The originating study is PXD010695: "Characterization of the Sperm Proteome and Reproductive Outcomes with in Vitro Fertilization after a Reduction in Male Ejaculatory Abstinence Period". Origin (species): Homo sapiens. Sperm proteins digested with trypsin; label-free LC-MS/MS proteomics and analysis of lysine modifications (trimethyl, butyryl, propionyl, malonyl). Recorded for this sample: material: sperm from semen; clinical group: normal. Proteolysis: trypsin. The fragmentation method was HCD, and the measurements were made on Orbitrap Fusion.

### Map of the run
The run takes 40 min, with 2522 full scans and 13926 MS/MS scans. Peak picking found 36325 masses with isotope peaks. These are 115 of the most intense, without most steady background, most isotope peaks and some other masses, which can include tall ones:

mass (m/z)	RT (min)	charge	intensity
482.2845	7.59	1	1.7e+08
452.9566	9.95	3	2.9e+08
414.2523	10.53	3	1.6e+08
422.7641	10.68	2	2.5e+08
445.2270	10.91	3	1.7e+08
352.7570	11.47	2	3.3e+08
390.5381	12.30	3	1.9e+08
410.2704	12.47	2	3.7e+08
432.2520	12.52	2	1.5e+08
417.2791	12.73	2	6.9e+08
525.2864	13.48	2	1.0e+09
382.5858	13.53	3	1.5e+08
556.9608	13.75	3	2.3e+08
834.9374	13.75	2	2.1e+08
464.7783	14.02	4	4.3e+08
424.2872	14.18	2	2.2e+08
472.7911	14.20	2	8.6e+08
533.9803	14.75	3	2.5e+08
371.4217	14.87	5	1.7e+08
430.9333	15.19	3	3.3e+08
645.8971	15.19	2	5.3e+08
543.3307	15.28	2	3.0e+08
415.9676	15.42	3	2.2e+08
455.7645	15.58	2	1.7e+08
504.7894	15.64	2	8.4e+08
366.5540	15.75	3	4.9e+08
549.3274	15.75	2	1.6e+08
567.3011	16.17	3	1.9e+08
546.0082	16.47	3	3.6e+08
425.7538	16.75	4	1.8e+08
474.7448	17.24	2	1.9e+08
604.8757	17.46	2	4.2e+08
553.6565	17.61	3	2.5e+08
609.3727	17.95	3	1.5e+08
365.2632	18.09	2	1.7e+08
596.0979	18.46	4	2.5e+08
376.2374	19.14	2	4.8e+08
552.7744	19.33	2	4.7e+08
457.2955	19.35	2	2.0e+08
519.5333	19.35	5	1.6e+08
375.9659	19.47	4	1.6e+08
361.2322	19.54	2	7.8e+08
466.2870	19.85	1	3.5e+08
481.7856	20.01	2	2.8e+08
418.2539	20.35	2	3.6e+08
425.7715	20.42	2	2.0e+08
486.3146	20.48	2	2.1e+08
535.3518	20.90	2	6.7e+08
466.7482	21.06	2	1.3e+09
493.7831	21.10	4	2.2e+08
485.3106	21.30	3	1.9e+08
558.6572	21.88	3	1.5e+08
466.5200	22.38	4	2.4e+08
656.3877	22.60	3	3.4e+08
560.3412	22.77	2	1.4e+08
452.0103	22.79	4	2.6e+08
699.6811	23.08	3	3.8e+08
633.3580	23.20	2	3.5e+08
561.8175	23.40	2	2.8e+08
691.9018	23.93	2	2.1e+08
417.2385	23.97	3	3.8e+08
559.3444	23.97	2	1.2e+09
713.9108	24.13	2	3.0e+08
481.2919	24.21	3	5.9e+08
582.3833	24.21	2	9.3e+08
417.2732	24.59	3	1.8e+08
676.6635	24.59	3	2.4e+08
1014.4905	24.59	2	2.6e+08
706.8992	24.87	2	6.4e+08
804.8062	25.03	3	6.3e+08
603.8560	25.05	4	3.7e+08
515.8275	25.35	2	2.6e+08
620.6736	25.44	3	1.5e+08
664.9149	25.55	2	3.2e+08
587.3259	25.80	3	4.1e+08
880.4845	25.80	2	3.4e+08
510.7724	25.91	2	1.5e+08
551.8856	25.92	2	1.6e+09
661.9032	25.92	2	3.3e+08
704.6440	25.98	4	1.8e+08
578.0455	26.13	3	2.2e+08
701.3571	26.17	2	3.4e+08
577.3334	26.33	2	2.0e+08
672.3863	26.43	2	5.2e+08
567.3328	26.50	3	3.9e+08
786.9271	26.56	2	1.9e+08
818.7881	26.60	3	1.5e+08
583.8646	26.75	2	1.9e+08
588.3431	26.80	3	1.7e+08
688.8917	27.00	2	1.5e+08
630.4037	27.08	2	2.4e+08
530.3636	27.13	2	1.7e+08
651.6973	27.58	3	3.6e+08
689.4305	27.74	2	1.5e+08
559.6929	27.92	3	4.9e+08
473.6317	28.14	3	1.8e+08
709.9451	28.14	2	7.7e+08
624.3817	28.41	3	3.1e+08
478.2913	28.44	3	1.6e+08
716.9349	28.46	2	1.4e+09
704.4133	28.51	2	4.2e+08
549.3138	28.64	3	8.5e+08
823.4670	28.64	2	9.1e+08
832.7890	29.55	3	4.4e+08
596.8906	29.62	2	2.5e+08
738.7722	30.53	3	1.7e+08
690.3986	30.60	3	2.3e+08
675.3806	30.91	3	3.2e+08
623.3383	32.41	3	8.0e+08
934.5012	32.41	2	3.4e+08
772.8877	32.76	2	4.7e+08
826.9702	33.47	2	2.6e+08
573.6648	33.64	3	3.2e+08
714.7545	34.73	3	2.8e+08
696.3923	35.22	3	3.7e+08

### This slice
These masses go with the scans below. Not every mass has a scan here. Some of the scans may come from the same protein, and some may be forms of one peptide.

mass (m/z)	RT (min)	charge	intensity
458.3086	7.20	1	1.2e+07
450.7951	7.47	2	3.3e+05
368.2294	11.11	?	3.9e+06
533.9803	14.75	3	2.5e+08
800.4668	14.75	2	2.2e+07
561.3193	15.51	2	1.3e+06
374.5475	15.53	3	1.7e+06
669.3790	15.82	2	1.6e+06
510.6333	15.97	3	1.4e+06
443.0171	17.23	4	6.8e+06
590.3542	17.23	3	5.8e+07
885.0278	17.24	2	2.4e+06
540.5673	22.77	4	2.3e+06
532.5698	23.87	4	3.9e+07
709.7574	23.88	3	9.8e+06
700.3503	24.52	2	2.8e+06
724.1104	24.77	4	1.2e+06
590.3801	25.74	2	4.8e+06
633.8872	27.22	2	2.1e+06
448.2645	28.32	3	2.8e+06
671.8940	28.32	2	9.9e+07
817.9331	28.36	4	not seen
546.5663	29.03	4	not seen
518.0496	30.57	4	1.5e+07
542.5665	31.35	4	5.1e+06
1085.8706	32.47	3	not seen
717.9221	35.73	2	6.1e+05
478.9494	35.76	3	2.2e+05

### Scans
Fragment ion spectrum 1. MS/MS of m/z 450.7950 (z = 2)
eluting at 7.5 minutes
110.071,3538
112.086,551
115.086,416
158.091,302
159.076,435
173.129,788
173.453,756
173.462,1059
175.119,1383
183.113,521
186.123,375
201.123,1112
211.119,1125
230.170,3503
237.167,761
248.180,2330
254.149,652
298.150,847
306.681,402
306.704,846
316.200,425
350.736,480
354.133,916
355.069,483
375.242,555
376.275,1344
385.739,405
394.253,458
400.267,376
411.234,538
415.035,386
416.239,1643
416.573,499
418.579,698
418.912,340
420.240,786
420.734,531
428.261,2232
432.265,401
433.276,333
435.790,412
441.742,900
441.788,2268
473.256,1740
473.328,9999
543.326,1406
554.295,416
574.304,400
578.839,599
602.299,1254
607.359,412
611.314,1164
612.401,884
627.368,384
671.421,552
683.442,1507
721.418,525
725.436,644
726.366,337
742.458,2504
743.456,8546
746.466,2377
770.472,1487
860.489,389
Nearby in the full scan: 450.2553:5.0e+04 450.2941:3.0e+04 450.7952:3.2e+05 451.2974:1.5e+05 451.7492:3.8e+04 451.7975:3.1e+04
Rank 1: no reliable match

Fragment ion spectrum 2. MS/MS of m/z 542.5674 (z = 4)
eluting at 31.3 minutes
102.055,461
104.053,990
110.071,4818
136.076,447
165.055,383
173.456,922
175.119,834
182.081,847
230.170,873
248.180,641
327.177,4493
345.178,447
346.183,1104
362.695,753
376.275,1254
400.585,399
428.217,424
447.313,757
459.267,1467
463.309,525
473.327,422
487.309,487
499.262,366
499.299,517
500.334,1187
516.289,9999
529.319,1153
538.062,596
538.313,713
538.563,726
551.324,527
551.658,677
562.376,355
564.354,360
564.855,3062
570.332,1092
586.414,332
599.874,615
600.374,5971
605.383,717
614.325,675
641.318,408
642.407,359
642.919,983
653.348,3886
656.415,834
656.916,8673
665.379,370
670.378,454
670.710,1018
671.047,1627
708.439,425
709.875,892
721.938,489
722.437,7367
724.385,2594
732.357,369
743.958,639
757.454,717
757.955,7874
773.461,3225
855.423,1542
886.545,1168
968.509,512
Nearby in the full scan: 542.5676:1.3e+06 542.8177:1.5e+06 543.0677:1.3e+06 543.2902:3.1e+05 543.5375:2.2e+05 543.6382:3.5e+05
Rank 1: [TMT6plex]-VEAIK[TMT6plex]EALMAHGLGNR (99%)
Matched peaks: 102.055 = imm(E) | 104.053 = imm(M) | 110.071 = imm(H) | 175.119 = y_1 | 230.170 = whole tag | 327.177 = y_6^2+ | 346.183 = y_3 | 362.695 = y_7^2+ | 428.217 = y_8^2+ | 459.267 = y_4 | 487.309 = int(K[TMT6plex]E) | 499.262 = y_5-17 | 500.334 = b_5^2+ | 516.289 = y_5 | 529.319 = b_3 | 538.062 = p-18^4+ | 538.313 = p-17^4+ | 538.563 = p-17^4+ 13C | 551.324 = b_11^3+ | 551.658 = b_11^3+ 13C | 564.855 = b_6^2+ | 570.332 = b_12^3+ | 600.374 = b_7^2+ | 642.407 = b_4 | 653.348 = y_6 | 656.916 = b_8^2+ | 722.437 = b_9^2+ | 724.385 = y_7 | 757.955 = b_10^2+ | 855.423 = y_8 | 968.509 = y_9

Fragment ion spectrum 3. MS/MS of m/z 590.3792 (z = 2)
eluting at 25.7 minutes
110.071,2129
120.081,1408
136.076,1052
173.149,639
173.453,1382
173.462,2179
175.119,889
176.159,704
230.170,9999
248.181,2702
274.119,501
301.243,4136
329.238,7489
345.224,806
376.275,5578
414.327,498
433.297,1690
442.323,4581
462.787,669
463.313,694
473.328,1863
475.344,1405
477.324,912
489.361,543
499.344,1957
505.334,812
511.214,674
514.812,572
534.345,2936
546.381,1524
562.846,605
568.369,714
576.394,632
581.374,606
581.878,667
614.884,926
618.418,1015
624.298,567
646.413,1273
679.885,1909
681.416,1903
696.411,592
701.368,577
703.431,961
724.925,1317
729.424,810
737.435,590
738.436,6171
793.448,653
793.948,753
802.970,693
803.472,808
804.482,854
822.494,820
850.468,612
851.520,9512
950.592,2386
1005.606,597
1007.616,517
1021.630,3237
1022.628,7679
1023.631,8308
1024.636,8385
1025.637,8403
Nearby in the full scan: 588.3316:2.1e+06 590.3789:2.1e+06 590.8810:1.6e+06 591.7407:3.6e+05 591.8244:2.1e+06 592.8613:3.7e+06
Rank 1: [TMT6plex]-VLGFGTK[TMT6plex] (99%)
Matched peaks: 120.081 = imm(F) | 230.170 = whole tag | 301.243 = a_1 | 329.238 = b_1 | 376.275 = y_1 | 414.327 = a_2 | 442.323 = b_2 | 477.324 = y_2 | 499.344 = b_3 | 534.345 = y_3 | 581.374 = p-18^2+ | 581.878 = p-18^2+ 13C | 618.418 = a_4 | 646.413 = b_4 | 681.416 = y_4 | 703.431 = b_5 | 738.436 = y_5 | 804.482 = b_6 | 851.520 = y_6

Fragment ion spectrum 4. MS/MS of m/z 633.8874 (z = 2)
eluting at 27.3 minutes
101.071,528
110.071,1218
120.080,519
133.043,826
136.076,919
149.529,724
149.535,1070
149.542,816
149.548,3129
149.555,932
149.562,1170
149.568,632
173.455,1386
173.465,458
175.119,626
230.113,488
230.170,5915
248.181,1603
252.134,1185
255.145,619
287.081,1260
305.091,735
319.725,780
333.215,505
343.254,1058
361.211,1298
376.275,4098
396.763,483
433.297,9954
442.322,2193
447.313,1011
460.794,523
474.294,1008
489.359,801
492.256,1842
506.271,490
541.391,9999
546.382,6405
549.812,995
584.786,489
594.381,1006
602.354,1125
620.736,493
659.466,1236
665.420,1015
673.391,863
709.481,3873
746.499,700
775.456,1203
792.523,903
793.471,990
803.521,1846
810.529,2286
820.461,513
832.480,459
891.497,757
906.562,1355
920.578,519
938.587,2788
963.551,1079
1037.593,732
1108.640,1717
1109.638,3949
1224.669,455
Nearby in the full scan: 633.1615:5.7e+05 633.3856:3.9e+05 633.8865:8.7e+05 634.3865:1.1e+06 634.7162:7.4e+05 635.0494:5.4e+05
Rank 1: [TMT6plex]-MLQAFAK[TMT6plex] (99%)
Matched peaks: 101.071 = imm(Q) | 120.080 = imm(F) | 230.170 = whole tag | 333.215 = y_4^2+ | 361.211 = b_1 | 376.275 = y_1 | 447.313 = y_2 | 474.294 = b_2 | 594.381 = y_3 | 602.354 = b_3 | 665.420 = y_4 | 673.391 = b_4 | 793.471 = y_5 | 820.461 = b_5 | 891.497 = b_6 | 906.562 = y_6
Likely also present: [TMT6plex]-LVVPATQC[Carbamidomethyl]GSLIGK[TMT6plex], 3+, precursor 634.38. Ions: 433.297 = y_2 | 442.322 = b_2 | 541.391 = b_3 | 546.382 = y_3 | 659.466 = y_4 | 709.481 = b_5 | 746.499 = y_5 | 803.521 = y_6 | 810.529 = b_6 | 938.587 = b_7 | 963.551 = y_7

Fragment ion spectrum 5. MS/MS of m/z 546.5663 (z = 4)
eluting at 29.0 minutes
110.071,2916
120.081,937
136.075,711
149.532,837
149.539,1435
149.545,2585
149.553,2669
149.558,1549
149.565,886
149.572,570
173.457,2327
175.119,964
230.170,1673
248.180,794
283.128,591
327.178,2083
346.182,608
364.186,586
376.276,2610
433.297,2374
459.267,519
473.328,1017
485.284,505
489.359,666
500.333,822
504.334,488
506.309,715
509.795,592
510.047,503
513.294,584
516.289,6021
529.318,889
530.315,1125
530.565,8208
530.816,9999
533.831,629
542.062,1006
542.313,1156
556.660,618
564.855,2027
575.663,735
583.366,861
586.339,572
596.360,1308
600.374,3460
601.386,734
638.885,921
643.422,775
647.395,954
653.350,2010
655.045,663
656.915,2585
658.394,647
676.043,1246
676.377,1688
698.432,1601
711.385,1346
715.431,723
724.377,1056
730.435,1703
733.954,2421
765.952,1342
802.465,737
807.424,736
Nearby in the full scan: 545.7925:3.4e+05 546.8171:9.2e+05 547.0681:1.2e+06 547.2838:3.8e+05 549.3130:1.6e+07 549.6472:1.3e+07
Compared with scan 2, this peptide measures about 16.00 Da heavier. Recurring here: that scan's b_7^2+, b_8^2+, y_1, y_3, y_4, y_5, y_6 and y_6^2+. Shifted by that mass, divided by the ion's charge: scan 2's b_9^2+ to 730.435, b_10^2+ to 765.952, b_11^3+ to 556.660, b_12^3+ to 575.663.
Rank 1: [TMT6plex]-VEAIK[TMT6plex]EALM[Oxidation]AHGLGNR (99%)
Matched peaks: 110.071 = imm(H) | 175.119 = y_1 | 230.170 = whole tag | 327.178 = y_6^2+ | 346.182 = y_3 | 459.267 = y_4 | 500.333 = b_5^2+ | 516.289 = y_5 | 529.318 = b_3 | 530.565 = p-64^4+ | 530.816 = p-64^4+ 13C | 542.062 = p-18^4+ | 542.313 = p-17^4+ | 556.660 = b_11^3+ | 564.855 = b_6^2+ | 575.663 = b_12^3+ | 600.374 = b_7^2+ | 653.350 = y_6 | 656.915 = b_8^2+ | 730.435 = b_9^2+ | 765.952 = b_10^2+ | 807.424 = y_8-64

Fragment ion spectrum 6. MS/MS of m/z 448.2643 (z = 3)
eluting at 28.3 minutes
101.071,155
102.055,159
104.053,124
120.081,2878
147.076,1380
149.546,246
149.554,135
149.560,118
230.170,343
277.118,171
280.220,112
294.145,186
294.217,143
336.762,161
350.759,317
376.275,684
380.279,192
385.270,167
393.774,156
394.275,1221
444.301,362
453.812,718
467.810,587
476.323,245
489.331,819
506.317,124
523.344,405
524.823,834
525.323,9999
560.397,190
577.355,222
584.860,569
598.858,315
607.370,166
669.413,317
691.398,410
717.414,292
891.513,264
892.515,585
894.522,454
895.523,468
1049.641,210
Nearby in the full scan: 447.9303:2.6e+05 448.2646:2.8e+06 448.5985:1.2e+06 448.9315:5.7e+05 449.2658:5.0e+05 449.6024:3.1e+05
Rank 1: [TMT6plex]-K[TMT6plex]LSFDFQ (99%)
Matched peaks: 101.071 = imm(Q) | 120.081 = imm(F) | 147.076 = y_1 | 230.170 = whole tag | 277.118 = y_2-17 | 294.145 = y_2 | 294.217 = b_1^2+ | 350.759 = b_2^2+ | 385.270 = b_3-18^2+ | 394.275 = b_3^2+ | 467.810 = b_4^2+ | 525.323 = b_5^2+ | 598.858 = b_6^2+ | 1049.641 = b_5

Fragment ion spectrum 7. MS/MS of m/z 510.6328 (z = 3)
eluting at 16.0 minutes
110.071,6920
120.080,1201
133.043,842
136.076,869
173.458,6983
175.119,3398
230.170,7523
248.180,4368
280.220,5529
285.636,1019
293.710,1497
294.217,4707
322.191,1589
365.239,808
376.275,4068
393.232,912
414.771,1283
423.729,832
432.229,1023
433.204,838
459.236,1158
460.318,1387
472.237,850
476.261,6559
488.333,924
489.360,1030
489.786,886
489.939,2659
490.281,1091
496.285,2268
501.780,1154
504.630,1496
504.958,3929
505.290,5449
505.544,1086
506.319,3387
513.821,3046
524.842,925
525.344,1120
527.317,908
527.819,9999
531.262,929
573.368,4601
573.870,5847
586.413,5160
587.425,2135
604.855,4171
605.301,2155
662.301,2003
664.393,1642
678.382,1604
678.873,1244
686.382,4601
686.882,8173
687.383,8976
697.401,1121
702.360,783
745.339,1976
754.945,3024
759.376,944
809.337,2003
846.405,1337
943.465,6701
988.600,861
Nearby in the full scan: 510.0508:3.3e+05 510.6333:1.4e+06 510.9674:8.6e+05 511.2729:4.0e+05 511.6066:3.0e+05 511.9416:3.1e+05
Rank 1: [TMT6plex]-K[TMT6plex]PSGPEPGFR (99%)
Matched peaks: 120.080 = imm(F) | 175.119 = y_1 | 230.170 = whole tag | 294.217 = b_1^2+ | 322.191 = y_2 | 414.771 = b_4^2+ | 459.236 = y_4-17 | 472.237 = y_9^2+ | 476.261 = y_4 | 504.630 = p-18^3+ | 504.958 = p-17^3+ | 505.290 = p-17^3+ 13C | 527.819 = b_6^2+ | 587.425 = b_1 | 604.855 = b_8^2+ | 605.301 = y_5 | 678.382 = b_9^2+ | 702.360 = y_6 | 759.376 = y_7 | 846.405 = y_8 | 943.465 = y_9
Likely also present: [TMT6plex]-GEDMM[Oxidation]HPLK[TMT6plex], 3+, precursor 511.27. Ions: 376.275 = y_1 | 489.360 = y_2 | 531.262 = b_3 | 586.413 = y_3 | 662.301 = b_4 | 809.337 = b_5

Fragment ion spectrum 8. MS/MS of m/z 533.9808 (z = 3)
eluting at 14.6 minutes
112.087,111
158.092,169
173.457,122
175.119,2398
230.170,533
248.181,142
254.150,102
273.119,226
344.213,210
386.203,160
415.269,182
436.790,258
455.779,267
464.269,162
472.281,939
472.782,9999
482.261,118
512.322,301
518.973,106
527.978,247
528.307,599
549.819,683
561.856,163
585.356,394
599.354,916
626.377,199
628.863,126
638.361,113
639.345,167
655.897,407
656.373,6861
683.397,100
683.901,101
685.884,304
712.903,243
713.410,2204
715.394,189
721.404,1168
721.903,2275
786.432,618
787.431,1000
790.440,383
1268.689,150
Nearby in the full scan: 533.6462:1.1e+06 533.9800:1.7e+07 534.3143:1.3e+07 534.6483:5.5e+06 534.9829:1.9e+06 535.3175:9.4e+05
Rank 1: [TMT6plex]-NQK[TMT6plex]DPGVLDR (99%)
Matched peaks: 112.087 = imm(R-17) | 158.092 = y_1-17 | 175.119 = y_1 | 230.170 = whole tag | 254.150 = int(PGV) | 273.119 = y_2-17 | 344.213 = b_1 | 386.203 = y_7^2+ | 415.269 = b_3^2+ | 464.269 = b_4-17^2+ | 472.782 = b_4^2+ | 482.261 = int(PGVLD) | 527.978 = p-18^3+ | 528.307 = p-17^3+ | 549.819 = b_6^2+ | 599.354 = b_7^2+ | 628.863 = y_9^2+ | 638.361 = y_6-18 | 639.345 = y_6-17 | 655.897 = b_8^2+ | 656.373 = y_6 | 713.410 = b_9^2+

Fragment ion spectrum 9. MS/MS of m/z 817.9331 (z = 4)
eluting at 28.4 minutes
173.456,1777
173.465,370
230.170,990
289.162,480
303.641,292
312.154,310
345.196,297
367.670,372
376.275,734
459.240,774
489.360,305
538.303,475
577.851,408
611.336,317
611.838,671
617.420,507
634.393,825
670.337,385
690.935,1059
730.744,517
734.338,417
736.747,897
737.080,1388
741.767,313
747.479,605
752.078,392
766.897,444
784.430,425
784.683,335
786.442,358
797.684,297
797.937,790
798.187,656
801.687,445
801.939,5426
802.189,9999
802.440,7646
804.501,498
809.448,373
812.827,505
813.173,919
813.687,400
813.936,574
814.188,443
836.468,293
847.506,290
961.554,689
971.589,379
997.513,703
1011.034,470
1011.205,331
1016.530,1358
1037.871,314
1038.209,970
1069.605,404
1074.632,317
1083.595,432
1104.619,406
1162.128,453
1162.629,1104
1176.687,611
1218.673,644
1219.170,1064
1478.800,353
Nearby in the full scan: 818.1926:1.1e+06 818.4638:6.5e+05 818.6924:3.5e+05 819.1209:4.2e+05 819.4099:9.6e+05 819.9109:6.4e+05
Rank 1: [TMT6plex]-DM[Oxidation]NQVLDAYENK[TMT6plex]K[TMT6plex]PFYLYTGR (90%)
Matched peaks: 230.170 = whole tag | 345.196 = b_1 | 670.337 = b_4-64 | 734.338 = b_4 | 736.747 = y_14^3+ | 737.080 = y_14^3+ 13C | 801.939 = p-64^4+ | 802.189 = p-64^4+ 13C | 802.440 = p-64^4+ 13C2 | 813.687 = p-17^4+ | 813.936 = p-17^4+ 13C | 814.188 = p-17^4+ 13C2 | 997.513 = b_7-64 | 1016.530 = y_8 | 1104.619 = y_14^2+ | 1162.128 = y_15^2+ | 1162.629 = y_15^2+ 13C | 1218.673 = y_16^2+ | 1219.170 = y_16^2+ 13C

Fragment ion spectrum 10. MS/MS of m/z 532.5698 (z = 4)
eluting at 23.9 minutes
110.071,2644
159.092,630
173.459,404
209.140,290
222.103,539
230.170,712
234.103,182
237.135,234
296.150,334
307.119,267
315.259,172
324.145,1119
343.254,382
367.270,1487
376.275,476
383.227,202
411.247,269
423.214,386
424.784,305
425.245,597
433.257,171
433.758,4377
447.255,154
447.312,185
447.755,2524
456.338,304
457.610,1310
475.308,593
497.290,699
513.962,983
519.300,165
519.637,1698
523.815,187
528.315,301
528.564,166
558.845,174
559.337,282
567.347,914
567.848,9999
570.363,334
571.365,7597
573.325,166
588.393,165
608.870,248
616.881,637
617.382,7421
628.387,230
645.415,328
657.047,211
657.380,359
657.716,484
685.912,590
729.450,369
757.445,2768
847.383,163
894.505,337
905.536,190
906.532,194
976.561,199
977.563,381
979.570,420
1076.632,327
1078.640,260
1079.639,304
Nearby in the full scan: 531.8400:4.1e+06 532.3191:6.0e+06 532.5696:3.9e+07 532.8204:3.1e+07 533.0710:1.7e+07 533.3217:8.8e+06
Rank 1: [TMT6plex]-ILDWHVANTDK[TMT6plex]K[TMT6plex] (99%)
Matched peaks: 110.071 = imm(H) | 159.092 = imm(W) | 209.140 = int(HV-28) | 230.170 = whole tag | 237.135 = int(HV) | 296.150 = int(WH-28) | 315.259 = a_1 | 324.145 = int(WH) | 343.254 = b_1 | 367.270 = y_2^2+ | 376.275 = y_1 | 423.214 = int(WHV) | 424.784 = y_3^2+ | 447.755 = b_5^2+ | 456.338 = b_2 | 457.610 = y_8^3+ | 475.308 = y_4^2+ | 497.290 = b_6^2+ | 519.637 = y_9^3+ | 523.815 = y_5-17^2+ | 528.315 = p-17^4+ | 528.564 = p-17^4+ 13C | 558.845 = y_6-18^2+ | 559.337 = y_6-17^2+ | 567.848 = y_6^2+ | 571.365 = b_3 | 608.870 = y_7-17^2+ | 617.382 = y_7^2+ | 685.912 = y_8^2+ | 729.450 = a_4 | 757.445 = b_4 | 894.505 = b_5

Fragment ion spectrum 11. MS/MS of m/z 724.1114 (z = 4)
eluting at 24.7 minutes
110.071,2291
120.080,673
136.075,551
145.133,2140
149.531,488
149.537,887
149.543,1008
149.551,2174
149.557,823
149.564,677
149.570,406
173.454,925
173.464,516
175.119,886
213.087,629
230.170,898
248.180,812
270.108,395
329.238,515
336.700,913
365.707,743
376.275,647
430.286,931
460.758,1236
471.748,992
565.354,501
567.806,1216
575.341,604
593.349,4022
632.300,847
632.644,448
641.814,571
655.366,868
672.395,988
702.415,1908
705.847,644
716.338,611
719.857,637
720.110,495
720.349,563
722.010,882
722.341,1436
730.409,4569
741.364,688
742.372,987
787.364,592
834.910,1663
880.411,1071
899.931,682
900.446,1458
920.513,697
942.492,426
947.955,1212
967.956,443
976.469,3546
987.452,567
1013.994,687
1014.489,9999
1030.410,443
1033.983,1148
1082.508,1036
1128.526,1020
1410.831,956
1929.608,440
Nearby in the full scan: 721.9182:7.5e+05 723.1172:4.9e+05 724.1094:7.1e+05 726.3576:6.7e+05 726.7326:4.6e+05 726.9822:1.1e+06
Rank 1: [TMT6plex]-VTYHPDGPEGQAYDVDFTPPFRR (99%)
Matched peaks: 110.071 = imm(H) | 120.080 = imm(F) | 136.075 = imm(Y) | 175.119 = y_1 | 213.087 = int(PD) | 230.170 = whole tag | 270.108 = int(PDG) | 329.238 = b_1 | 336.700 = y_5^2+ | 365.707 = b_4^2+ | 430.286 = b_2 | 460.758 = y_7^2+ | 471.748 = b_6^2+ | 565.354 = a_3 | 567.806 = y_9^2+ | 575.341 = y_4 | 593.349 = b_3 | 641.814 = b_10^2+ | 655.366 = y_5-17 | 672.395 = y_5 | 702.415 = a_4 | 705.847 = b_11^2+ | 719.857 = p-17^4+ | 720.110 = p-17^4+ 13C | 722.010 = y_19^3+ | 722.341 = y_19^3+ 13C | 730.409 = b_4 | 741.364 = b_12^2+ | 742.372 = y_12^2+ | 834.910 = y_14^2+ | 880.411 = b_14^2+ | 920.513 = y_7 | 942.492 = b_6 | 947.955 = y_16^2+ | 967.956 = y_17-17^2+ | 976.469 = y_17^2+ | 987.452 = b_16^2+ | 1033.983 = y_18^2+ | 1082.508 = y_19^2+

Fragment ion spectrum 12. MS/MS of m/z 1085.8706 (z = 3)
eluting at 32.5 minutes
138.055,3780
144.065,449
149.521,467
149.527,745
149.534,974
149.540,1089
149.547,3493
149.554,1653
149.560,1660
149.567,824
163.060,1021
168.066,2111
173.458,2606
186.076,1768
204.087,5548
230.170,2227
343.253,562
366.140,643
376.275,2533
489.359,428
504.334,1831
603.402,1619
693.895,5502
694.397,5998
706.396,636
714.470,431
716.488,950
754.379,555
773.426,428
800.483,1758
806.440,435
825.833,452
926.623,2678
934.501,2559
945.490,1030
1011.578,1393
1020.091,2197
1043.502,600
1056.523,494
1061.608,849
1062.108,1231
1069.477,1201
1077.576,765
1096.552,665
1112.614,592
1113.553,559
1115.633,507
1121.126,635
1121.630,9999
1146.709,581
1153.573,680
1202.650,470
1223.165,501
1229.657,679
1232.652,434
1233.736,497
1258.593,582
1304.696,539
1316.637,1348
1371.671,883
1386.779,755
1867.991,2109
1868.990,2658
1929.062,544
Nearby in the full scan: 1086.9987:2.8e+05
Rank 1: [TMT6plex]-IYN[Glycan:HexNAc2Hex5]WSGYPLLVQK[TMT6plex] (90%)
Matched peaks: 138.055 = ox HexNAc fragment | 144.065 = ox HexNAc fragment | 168.066 = ox HexNAc-2H2O | 186.076 = ox HexNAc-H2O | 204.087 = ox HexNAc | 230.170 = whole tag | 343.253 = b_1 | 366.140 = ox HexHexNAc | 376.275 = y_1 | 504.334 = y_2 | 603.402 = y_3 | 716.488 = y_4 | 806.440 = b_4 | 926.623 = y_6 | 1020.091 = Y0^2+ | 1113.553 = b_7 | 1121.630 = Y1^2+ | 1146.709 = y_8 | 1223.165 = Y2^2+ | 1233.736 = y_9

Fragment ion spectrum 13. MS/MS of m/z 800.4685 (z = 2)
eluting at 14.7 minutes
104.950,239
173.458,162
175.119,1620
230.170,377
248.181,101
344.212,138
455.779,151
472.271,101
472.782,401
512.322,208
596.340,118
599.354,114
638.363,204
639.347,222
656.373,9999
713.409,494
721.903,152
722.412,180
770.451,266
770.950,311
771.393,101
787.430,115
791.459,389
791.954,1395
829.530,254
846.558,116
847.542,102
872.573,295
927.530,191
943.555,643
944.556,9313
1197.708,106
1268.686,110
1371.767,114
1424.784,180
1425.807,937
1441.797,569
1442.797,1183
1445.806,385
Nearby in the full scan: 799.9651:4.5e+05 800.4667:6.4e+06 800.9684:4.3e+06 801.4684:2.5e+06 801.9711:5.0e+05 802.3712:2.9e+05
The same neutral mass as scan 8, in a different charge state and at about the same time. Recurring here: that scan's b_1, b_7^2+, b_9^2+, y_1 and y_6.
Rank 1: [TMT6plex]-NQK[TMT6plex]DPGVLDR (99%)
Matched peaks: 175.119 = y_1 | 230.170 = whole tag | 344.212 = b_1 | 472.271 = b_2 | 599.354 = b_7^2+ | 638.363 = y_6-18 | 639.347 = y_6-17 | 656.373 = y_6 | 713.409 = b_9^2+ | 771.393 = y_7 | 791.459 = p-18^2+ | 791.954 = p-17^2+ | 829.530 = b_3 | 927.530 = b_4-17 | 944.556 = b_4 | 1197.708 = b_7 | 1425.807 = b_9

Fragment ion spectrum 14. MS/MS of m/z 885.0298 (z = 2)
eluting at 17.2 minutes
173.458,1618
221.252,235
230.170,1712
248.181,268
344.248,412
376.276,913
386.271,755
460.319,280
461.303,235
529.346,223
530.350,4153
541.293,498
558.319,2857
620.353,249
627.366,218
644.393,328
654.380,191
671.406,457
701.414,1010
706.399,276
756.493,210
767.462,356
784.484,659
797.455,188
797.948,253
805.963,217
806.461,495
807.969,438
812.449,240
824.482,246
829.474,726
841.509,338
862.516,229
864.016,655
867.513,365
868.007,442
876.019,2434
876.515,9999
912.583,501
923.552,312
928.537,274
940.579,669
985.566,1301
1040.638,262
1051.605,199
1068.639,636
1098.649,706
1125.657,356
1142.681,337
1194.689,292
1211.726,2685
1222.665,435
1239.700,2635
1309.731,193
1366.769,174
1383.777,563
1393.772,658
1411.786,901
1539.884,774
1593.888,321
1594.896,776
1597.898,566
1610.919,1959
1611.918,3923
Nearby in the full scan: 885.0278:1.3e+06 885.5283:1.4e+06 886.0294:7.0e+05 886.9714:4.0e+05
Rank 1: [TMT6plex]-RGDIIGVQGNPGK[TMT6plex] (99%)
Matched peaks: 230.170 = whole tag | 376.276 = y_1 | 386.271 = b_1 | 530.350 = y_3 | 541.293 = b_3-17 | 558.319 = b_3 | 620.353 = b_10^2+ | 627.366 = y_4-17 | 644.393 = y_4 | 654.380 = b_4-17 | 671.406 = b_4 | 701.414 = y_5 | 756.493 = a_5 | 767.462 = b_5-17 | 784.484 = b_5 | 812.449 = y_6-17 | 824.482 = b_6-17 | 829.474 = y_6 | 841.509 = b_6 | 876.019 = p-18^2+ | 876.515 = p-17^2+ | 912.583 = a_7 | 923.552 = b_7-17 | 928.537 = y_7 | 940.579 = b_7 | 985.566 = y_8 | 1040.638 = a_8 | 1051.605 = b_8-17 | 1068.639 = b_8 | 1098.649 = y_9 | 1125.657 = b_9 | 1211.726 = y_10 | 1222.665 = b_10-17 | 1239.700 = b_10 | 1309.731 = y_11-17 | 1383.777 = y_12 | 1393.772 = b_12

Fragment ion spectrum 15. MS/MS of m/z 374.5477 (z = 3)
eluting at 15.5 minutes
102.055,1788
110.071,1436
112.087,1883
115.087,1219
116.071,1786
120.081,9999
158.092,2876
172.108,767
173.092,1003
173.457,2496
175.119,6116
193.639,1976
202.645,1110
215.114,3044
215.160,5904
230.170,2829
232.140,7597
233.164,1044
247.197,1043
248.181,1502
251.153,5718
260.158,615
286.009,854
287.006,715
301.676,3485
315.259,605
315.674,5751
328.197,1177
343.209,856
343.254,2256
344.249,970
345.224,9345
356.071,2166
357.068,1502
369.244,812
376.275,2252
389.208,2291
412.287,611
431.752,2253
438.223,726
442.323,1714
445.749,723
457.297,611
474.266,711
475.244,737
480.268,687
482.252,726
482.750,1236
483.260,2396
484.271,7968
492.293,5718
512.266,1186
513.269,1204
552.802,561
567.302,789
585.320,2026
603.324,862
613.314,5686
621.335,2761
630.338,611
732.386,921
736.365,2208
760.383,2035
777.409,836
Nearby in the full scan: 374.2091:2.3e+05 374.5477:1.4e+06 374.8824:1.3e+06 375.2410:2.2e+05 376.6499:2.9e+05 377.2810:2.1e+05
Rank 1: [TMT6plex]-RDEFLGR (99%)
Matched peaks: 102.055 = imm(E) | 112.087 = imm(R-17) | 120.081 = imm(F) | 158.092 = y_1-17 | 175.119 = y_1 | 193.639 = b_1^2+ | 215.114 = y_2-17 | 230.170 = whole tag | 232.140 = y_2 | 251.153 = b_2^2+ | 315.674 = b_3^2+ | 328.197 = y_3-17 | 345.224 = y_3 | 389.208 = b_4^2+ | 445.749 = b_5^2+ | 474.266 = b_6^2+ | 484.271 = b_2-17 | 492.293 = y_4 | 603.324 = y_5-18 | 613.314 = b_3-17 | 621.335 = y_5 | 630.338 = b_3 | 736.365 = y_6 | 760.383 = b_4-17 | 777.409 = b_4

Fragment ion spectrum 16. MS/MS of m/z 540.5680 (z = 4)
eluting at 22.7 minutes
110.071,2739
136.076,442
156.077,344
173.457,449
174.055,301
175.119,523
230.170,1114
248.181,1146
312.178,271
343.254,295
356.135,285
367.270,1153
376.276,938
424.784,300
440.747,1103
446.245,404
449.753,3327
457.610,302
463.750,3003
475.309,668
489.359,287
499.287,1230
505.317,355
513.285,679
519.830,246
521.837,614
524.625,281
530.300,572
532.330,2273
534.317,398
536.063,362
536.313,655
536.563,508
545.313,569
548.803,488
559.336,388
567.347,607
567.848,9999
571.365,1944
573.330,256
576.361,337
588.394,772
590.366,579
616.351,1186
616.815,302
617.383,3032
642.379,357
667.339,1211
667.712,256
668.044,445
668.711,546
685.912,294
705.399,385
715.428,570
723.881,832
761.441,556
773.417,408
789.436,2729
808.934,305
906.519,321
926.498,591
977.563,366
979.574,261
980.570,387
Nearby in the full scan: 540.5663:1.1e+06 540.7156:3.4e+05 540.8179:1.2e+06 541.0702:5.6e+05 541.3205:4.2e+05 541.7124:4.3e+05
Relative to scan 10, this peptide measures about 31.99 Da heavier. Shared peaks include that scan's y_1, y_2^2+, y_3^2+, y_4^2+, y_6^2+, y_7^2+, y_8^2+ and y_8^3+. Moved by the same mass, divided by the ion's charge: that scan's b_4 to 789.436, b_5 to 926.498, b_5^2+ to 463.750, b_6^2+ to 513.285, y_9^3+ to 530.300.
Rank 1: [TMT6plex]-ILDW[Dioxidation]HVANTDK[TMT6plex]K[TMT6plex] (90%)
Matched peaks: 110.071 = imm(H) | 230.170 = whole tag | 343.254 = b_1 | 356.135 = int(W[Dioxidation]H) | 367.270 = y_2^2+ | 376.276 = y_1 | 424.784 = y_3^2+ | 457.610 = y_8^3+ | 463.750 = b_5^2+ | 475.309 = y_4^2+ | 513.285 = b_6^2+ | 530.300 = y_9^3+ | 532.330 = y_5^2+ | 536.063 = p-18^4+ | 536.313 = p-17^4+ | 536.563 = p-17^4+ 13C | 548.803 = b_7^2+ | 559.336 = y_6-17^2+ | 567.848 = y_6^2+ | 571.365 = b_3 | 617.383 = y_7^2+ | 685.912 = y_8^2+ | 761.441 = a_4 | 789.436 = b_4 | 926.498 = b_5

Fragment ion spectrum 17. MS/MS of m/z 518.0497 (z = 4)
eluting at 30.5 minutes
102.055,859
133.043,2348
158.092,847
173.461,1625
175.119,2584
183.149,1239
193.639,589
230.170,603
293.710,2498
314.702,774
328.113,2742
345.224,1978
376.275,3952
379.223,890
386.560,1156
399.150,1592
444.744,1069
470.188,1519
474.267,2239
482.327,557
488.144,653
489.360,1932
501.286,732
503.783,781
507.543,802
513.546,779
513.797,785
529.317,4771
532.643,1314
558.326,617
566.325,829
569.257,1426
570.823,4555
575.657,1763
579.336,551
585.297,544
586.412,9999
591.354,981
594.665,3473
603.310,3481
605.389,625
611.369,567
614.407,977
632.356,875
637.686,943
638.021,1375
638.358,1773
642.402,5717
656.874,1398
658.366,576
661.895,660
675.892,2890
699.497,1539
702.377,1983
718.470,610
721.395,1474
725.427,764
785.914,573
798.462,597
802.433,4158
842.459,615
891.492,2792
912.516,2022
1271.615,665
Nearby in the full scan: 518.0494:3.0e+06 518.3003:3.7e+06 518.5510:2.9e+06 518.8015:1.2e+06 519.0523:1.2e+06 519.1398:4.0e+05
Rank 1: [TMT6plex]-RLEEMLRPLVEEGLR (99%)
Matched peaks: 102.055 = imm(E) | 158.092 = y_1-17 | 175.119 = y_1 | 193.639 = b_1^2+ | 230.170 = whole tag | 314.702 = b_3^2+ | 345.224 = y_3 | 379.223 = b_4^2+ | 386.560 = b_7^3+ | 444.744 = b_5^2+ | 474.267 = y_4 | 482.327 = b_2-17 | 501.286 = b_6^2+ | 513.546 = p-18^4+ | 513.797 = p-17^4+ | 532.643 = b_11^3+ | 570.823 = b_7-17^2+ | 575.657 = b_12^3+ | 579.336 = b_7^2+ | 585.297 = y_5-18 | 591.354 = y_10^2+ | 594.665 = b_13^3+ | 603.310 = y_5 | 611.369 = b_3-17 | 632.356 = b_14^3+ | 656.874 = y_11^2+ | 675.892 = b_9-17^2+ | 702.377 = y_6 | 721.395 = y_12^2+ | 725.427 = b_10-17^2+ | 785.914 = y_13^2+ | 798.462 = b_11^2+ | 842.459 = y_14^2+ | 891.492 = b_13^2+ | 912.516 = y_8

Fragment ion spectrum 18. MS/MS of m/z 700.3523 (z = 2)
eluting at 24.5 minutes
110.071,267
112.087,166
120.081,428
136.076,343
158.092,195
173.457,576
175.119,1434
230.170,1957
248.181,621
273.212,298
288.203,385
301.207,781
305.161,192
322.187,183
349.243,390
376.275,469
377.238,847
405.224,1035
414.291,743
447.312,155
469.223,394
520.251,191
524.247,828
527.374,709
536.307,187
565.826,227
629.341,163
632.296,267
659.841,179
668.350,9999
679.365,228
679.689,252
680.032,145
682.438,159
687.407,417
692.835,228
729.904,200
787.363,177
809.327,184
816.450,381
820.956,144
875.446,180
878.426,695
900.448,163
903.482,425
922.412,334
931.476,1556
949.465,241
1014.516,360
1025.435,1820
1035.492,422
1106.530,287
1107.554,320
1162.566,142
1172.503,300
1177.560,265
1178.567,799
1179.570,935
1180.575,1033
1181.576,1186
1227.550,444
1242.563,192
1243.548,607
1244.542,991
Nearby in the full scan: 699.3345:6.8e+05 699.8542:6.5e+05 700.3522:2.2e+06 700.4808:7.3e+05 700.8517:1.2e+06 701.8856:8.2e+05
Rank 1: [TMT6plex]-ALLC[Carbamidomethyl]EDM[Oxidation]FR (99%)
Matched peaks: 112.087 = imm(R-17) | 120.081 = imm(F) | 158.092 = y_1-17 | 175.119 = y_1 | 230.170 = whole tag | 273.212 = a_1 | 301.207 = b_1 | 305.161 = y_2-17 | 322.187 = y_2 | 405.224 = y_3-64 | 414.291 = b_2 | 469.223 = y_3 | 520.251 = y_4-64 | 527.374 = b_3 | 668.350 = p-64^2+ | 687.407 = b_4 | 809.327 = y_6-64 | 816.450 = b_5 | 903.482 = a_6 | 922.412 = y_7-64 | 931.476 = b_6 | 1014.516 = b_7-64 | 1035.492 = y_8-64

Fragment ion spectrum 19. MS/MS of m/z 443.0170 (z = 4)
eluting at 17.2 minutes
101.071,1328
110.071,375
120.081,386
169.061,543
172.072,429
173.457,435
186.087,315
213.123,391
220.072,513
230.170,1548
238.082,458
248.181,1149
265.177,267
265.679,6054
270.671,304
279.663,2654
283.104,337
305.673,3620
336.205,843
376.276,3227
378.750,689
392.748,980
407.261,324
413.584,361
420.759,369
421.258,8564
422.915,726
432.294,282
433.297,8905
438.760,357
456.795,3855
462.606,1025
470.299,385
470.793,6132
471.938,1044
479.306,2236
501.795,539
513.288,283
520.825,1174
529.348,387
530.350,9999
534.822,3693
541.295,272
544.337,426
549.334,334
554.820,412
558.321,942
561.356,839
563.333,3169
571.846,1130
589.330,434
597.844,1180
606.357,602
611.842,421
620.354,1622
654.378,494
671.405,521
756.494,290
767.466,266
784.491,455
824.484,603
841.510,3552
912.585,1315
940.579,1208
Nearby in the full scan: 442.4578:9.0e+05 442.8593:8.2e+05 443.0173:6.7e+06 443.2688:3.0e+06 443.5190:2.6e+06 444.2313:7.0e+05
Same neutral mass as scan 14, in a different charge state and at about the same time. The peaks in common include that scan's b_3, b_4, b_5, b_6, b_7, b_10^2+, y_1 and y_3.
Rank 1: [TMT6plex]-RGDIIGVQGNPGK[TMT6plex] (99%)
Matched peaks: 101.071 = imm(Q) | 172.072 = int(GN) | 186.087 = int(QG) | 230.170 = whole tag | 265.679 = y_3^2+ | 279.663 = b_3^2+ | 336.205 = b_4^2+ | 376.276 = y_1 | 392.748 = b_5^2+ | 421.258 = b_6^2+ | 433.297 = y_2 | 438.760 = p-17^4+ | 470.793 = b_7^2+ | 530.350 = y_3 | 534.822 = b_8^2+ | 541.295 = b_3-17 | 554.820 = b_9-17^2+ | 558.321 = b_3 | 563.333 = b_9^2+ | 611.842 = b_10-17^2+ | 620.354 = b_10^2+ | 654.378 = b_4-17 | 671.405 = b_4 | 756.494 = a_5 | 767.466 = b_5-17 | 784.491 = b_5 | 824.484 = b_6-17 | 841.510 = b_6 | 912.585 = a_7 | 940.579 = b_7

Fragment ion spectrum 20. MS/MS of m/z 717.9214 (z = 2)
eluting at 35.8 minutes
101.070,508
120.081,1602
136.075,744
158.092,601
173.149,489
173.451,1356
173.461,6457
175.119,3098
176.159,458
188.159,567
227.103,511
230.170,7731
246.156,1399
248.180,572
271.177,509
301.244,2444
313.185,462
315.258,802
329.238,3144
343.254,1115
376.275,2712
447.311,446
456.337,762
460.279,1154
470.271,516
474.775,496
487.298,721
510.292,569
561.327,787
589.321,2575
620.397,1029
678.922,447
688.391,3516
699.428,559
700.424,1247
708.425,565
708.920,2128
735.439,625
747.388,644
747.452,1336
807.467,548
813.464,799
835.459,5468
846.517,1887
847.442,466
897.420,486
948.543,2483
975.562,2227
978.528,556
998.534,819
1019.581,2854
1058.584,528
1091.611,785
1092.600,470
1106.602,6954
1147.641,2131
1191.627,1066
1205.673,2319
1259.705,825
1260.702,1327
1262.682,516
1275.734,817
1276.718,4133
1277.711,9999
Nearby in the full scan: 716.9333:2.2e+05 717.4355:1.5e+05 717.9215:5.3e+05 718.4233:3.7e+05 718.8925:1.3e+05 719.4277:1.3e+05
Rank 1: [TMT6plex]-VMEVFLAQLR (99%)
Matched peaks: 101.070 = imm(Q) | 120.081 = imm(F) | 158.092 = y_1-17 | 175.119 = y_1 | 230.170 = whole tag | 271.177 = y_2-17 | 301.244 = a_1 | 313.185 = int(LAQ) | 329.238 = b_1 | 460.279 = b_2 | 470.271 = y_4-17 | 487.298 = y_4 | 561.327 = a_3 | 589.321 = b_3 | 688.391 = b_4 | 708.920 = p-18^2+ | 747.452 = y_6 | 807.467 = a_5 | 835.459 = b_5 | 846.517 = y_7 | 948.543 = b_6 | 975.562 = y_8 | 1019.581 = b_7 | 1106.602 = y_9 | 1147.641 = b_8

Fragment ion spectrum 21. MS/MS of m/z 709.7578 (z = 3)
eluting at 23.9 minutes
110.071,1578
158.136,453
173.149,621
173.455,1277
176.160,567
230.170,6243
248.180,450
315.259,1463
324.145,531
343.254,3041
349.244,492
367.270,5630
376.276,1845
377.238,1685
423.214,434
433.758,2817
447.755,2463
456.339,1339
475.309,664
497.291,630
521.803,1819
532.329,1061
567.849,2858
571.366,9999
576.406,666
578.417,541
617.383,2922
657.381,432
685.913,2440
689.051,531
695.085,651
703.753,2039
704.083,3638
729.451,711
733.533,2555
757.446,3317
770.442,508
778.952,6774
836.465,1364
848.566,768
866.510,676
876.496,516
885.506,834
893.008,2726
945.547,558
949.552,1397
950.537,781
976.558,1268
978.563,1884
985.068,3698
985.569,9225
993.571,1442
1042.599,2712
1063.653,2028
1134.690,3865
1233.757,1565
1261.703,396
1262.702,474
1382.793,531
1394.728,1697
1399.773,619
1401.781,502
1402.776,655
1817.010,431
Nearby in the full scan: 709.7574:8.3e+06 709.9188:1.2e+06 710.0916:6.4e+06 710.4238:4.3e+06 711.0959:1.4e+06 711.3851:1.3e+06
The same neutral mass as scan 10, in a different charge state and at about the same time. Recurring here: scan 10's b_5^2+, b_6^2+, y_1, y_2^2+, y_4^2+, y_6^2+, y_7^2+ and y_8^2+.
Rank 1: [TMT6plex]-ILDWHVANTDK[TMT6plex]K[TMT6plex] (99%)
Matched peaks: 110.071 = imm(H) | 230.170 = whole tag | 315.259 = a_1 | 324.145 = int(WH) | 343.254 = b_1 | 367.270 = y_2^2+ | 376.276 = y_1 | 423.214 = int(WHV) | 447.755 = b_5^2+ | 456.339 = b_2 | 475.309 = y_4^2+ | 497.291 = b_6^2+ | 532.329 = y_5^2+ | 567.849 = y_6^2+ | 571.366 = b_3 | 617.383 = y_7^2+ | 685.913 = y_8^2+ | 703.753 = p-18^3+ | 704.083 = p-17^3+ | 729.451 = a_4 | 733.533 = y_2 | 757.446 = b_4 | 770.442 = y_9-17^2+ | 778.952 = y_9^2+ | 836.465 = y_10^2+ | 848.566 = y_3 | 876.496 = b_11^2+ | 893.008 = y_11^2+ | 993.571 = b_6 | 1063.653 = y_5 | 1134.690 = y_6 | 1233.757 = y_7 | 1394.728 = b_10

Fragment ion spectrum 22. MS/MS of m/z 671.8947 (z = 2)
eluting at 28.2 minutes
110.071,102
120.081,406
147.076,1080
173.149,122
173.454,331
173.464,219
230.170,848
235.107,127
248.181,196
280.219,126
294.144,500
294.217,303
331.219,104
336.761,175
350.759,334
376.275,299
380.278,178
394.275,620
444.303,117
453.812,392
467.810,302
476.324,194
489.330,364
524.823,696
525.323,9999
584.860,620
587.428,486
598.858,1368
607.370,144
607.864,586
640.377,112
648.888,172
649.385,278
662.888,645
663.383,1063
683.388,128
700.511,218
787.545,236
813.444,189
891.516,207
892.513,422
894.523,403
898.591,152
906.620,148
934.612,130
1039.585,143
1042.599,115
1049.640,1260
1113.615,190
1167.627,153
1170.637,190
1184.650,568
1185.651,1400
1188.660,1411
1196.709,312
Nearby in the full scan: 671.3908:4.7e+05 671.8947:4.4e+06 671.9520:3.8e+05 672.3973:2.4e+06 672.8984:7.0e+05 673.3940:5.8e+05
The same neutral mass as scan 6, at another charge and at about the same time. Recurring here: that scan's b_4^2+, b_5, b_5^2+, b_6^2+, y_1 and y_2.
Rank 1: [TMT6plex]-K[TMT6plex]LSFDFQ (99%)
Matched peaks: 120.081 = imm(F) | 147.076 = y_1 | 230.170 = whole tag | 235.107 = int(SF) | 294.144 = y_2 | 467.810 = b_4^2+ | 525.323 = b_5^2+ | 587.428 = b_1 | 598.858 = b_6^2+ | 662.888 = p-18^2+ | 663.383 = p-17^2+ | 700.511 = b_2 | 787.545 = b_3 | 906.620 = a_4 | 934.612 = b_4 | 1049.640 = b_5 | 1196.709 = b_6

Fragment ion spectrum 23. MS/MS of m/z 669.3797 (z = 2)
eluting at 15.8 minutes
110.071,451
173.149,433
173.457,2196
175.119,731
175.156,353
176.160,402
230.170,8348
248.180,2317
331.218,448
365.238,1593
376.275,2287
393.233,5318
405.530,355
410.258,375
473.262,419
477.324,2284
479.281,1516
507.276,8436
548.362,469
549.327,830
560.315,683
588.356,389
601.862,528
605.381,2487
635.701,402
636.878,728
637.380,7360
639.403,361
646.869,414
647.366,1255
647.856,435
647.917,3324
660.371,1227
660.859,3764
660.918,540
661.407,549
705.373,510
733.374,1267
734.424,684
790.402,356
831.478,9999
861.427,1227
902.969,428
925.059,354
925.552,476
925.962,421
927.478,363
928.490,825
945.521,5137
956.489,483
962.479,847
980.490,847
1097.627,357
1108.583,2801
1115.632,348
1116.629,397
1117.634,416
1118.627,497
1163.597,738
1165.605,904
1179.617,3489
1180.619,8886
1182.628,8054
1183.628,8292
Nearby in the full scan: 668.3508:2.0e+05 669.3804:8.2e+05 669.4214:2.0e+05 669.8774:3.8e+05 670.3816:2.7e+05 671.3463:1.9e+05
Rank 1: [TMT6plex]-YNPEQTK[TMT6plex] (99%)
Matched peaks: 230.170 = whole tag | 365.238 = a_1 | 376.275 = y_1 | 393.233 = b_1 | 473.262 = y_6^2+ | 477.324 = y_2 | 479.281 = a_2 | 507.276 = b_2 | 588.356 = y_3-17 | 605.381 = y_3 | 660.371 = p-18^2+ | 660.859 = p-17^2+ | 705.373 = a_4 | 733.374 = b_4 | 734.424 = y_4 | 831.478 = y_5 | 861.427 = b_5 | 928.490 = y_6-17 | 945.521 = y_6 | 962.479 = b_6

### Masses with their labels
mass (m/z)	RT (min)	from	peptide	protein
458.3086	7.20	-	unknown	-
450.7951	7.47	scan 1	unknown	-
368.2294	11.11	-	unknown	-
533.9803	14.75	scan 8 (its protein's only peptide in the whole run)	[TMT6plex]-NQK[TMT6plex]DPGVLDR	S100A11 (rests on one peptide)
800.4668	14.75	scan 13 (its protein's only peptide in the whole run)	[TMT6plex]-NQK[TMT6plex]DPGVLDR	S100A11 (rests on one peptide)
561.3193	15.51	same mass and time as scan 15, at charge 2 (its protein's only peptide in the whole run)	[TMT6plex]-RDEFLGR	CLPB (rests on one peptide)
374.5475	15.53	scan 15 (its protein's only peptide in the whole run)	[TMT6plex]-RDEFLGR	CLPB (rests on one peptide)
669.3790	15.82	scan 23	[TMT6plex]-YNPEQTK[TMT6plex]	AGPAT5
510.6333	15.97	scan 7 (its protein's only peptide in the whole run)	[TMT6plex]-K[TMT6plex]PSGPEPGFR	OSCP1 (rests on one peptide)
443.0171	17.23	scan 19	[TMT6plex]-RGDIIGVQGNPGK[TMT6plex]	KARS1
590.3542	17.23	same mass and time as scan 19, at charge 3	[TMT6plex]-RGDIIGVQGNPGK[TMT6plex]	KARS1
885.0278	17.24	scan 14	[TMT6plex]-RGDIIGVQGNPGK[TMT6plex]	KARS1
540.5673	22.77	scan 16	[TMT6plex]-ILDW[Dioxidation]HVANTDK[TMT6plex]K[TMT6plex]	TALDO1
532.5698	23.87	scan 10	[TMT6plex]-ILDWHVANTDK[TMT6plex]K[TMT6plex]	TALDO1
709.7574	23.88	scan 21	[TMT6plex]-ILDWHVANTDK[TMT6plex]K[TMT6plex]	TALDO1
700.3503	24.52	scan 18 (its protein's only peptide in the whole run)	[TMT6plex]-ALLC[Carbamidomethyl]EDM[Oxidation]FR	FAAH (rests on one peptide)
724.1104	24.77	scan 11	[TMT6plex]-VTYHPDGPEGQAYDVDFTPPFRR	KARS1
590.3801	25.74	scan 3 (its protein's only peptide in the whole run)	[TMT6plex]-VLGFGTK[TMT6plex]	BCL2L14 (rests on one peptide)
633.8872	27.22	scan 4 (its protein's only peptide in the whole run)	[TMT6plex]-MLQAFAK[TMT6plex]	CROT (rests on one peptide)
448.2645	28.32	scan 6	[TMT6plex]-K[TMT6plex]LSFDFQ	WARS1
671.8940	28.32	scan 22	[TMT6plex]-K[TMT6plex]LSFDFQ	WARS1
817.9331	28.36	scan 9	[TMT6plex]-DM[Oxidation]NQVLDAYENK[TMT6plex]K[TMT6plex]PFYLYTGR	WARS1
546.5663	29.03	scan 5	[TMT6plex]-VEAIK[TMT6plex]EALM[Oxidation]AHGLGNR	ALAD
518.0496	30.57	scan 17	[TMT6plex]-RLEEMLRPLVEEGLR	ALAD
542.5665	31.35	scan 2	[TMT6plex]-VEAIK[TMT6plex]EALMAHGLGNR	ALAD
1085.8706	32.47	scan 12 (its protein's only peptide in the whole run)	[TMT6plex]-IYN[Glycan:HexNAc2Hex5]WSGYPLLVQK[TMT6plex]	PLBD1 (rests on one peptide)
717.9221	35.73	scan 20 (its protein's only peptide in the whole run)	[TMT6plex]-VMEVFLAQLR	PIGS (rests on one peptide)
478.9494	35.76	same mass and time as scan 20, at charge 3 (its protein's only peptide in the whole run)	[TMT6plex]-VMEVFLAQLR	PIGS (rests on one peptide)

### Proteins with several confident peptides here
- Scans 2, 5 and 17: 2 peptides of Delta-aminolevulinic acid dehydratase (ALAD, P13716). These scans cover residues 60-74 and 175-190 of its 330 residues.
- Scans 6, 9 and 22: 2 peptides of Tryptophan--tRNA ligase, cytoplasmic (WARS1, P23381). These scans cover residues 142-162 and 465-471 of its 471 residues.
- Scans 11, 14 and 19: 2 peptides of Lysine--tRNA ligase (KARS1, Q15046). These scans cover residues 178-190 and 371-393 of its 597 residues.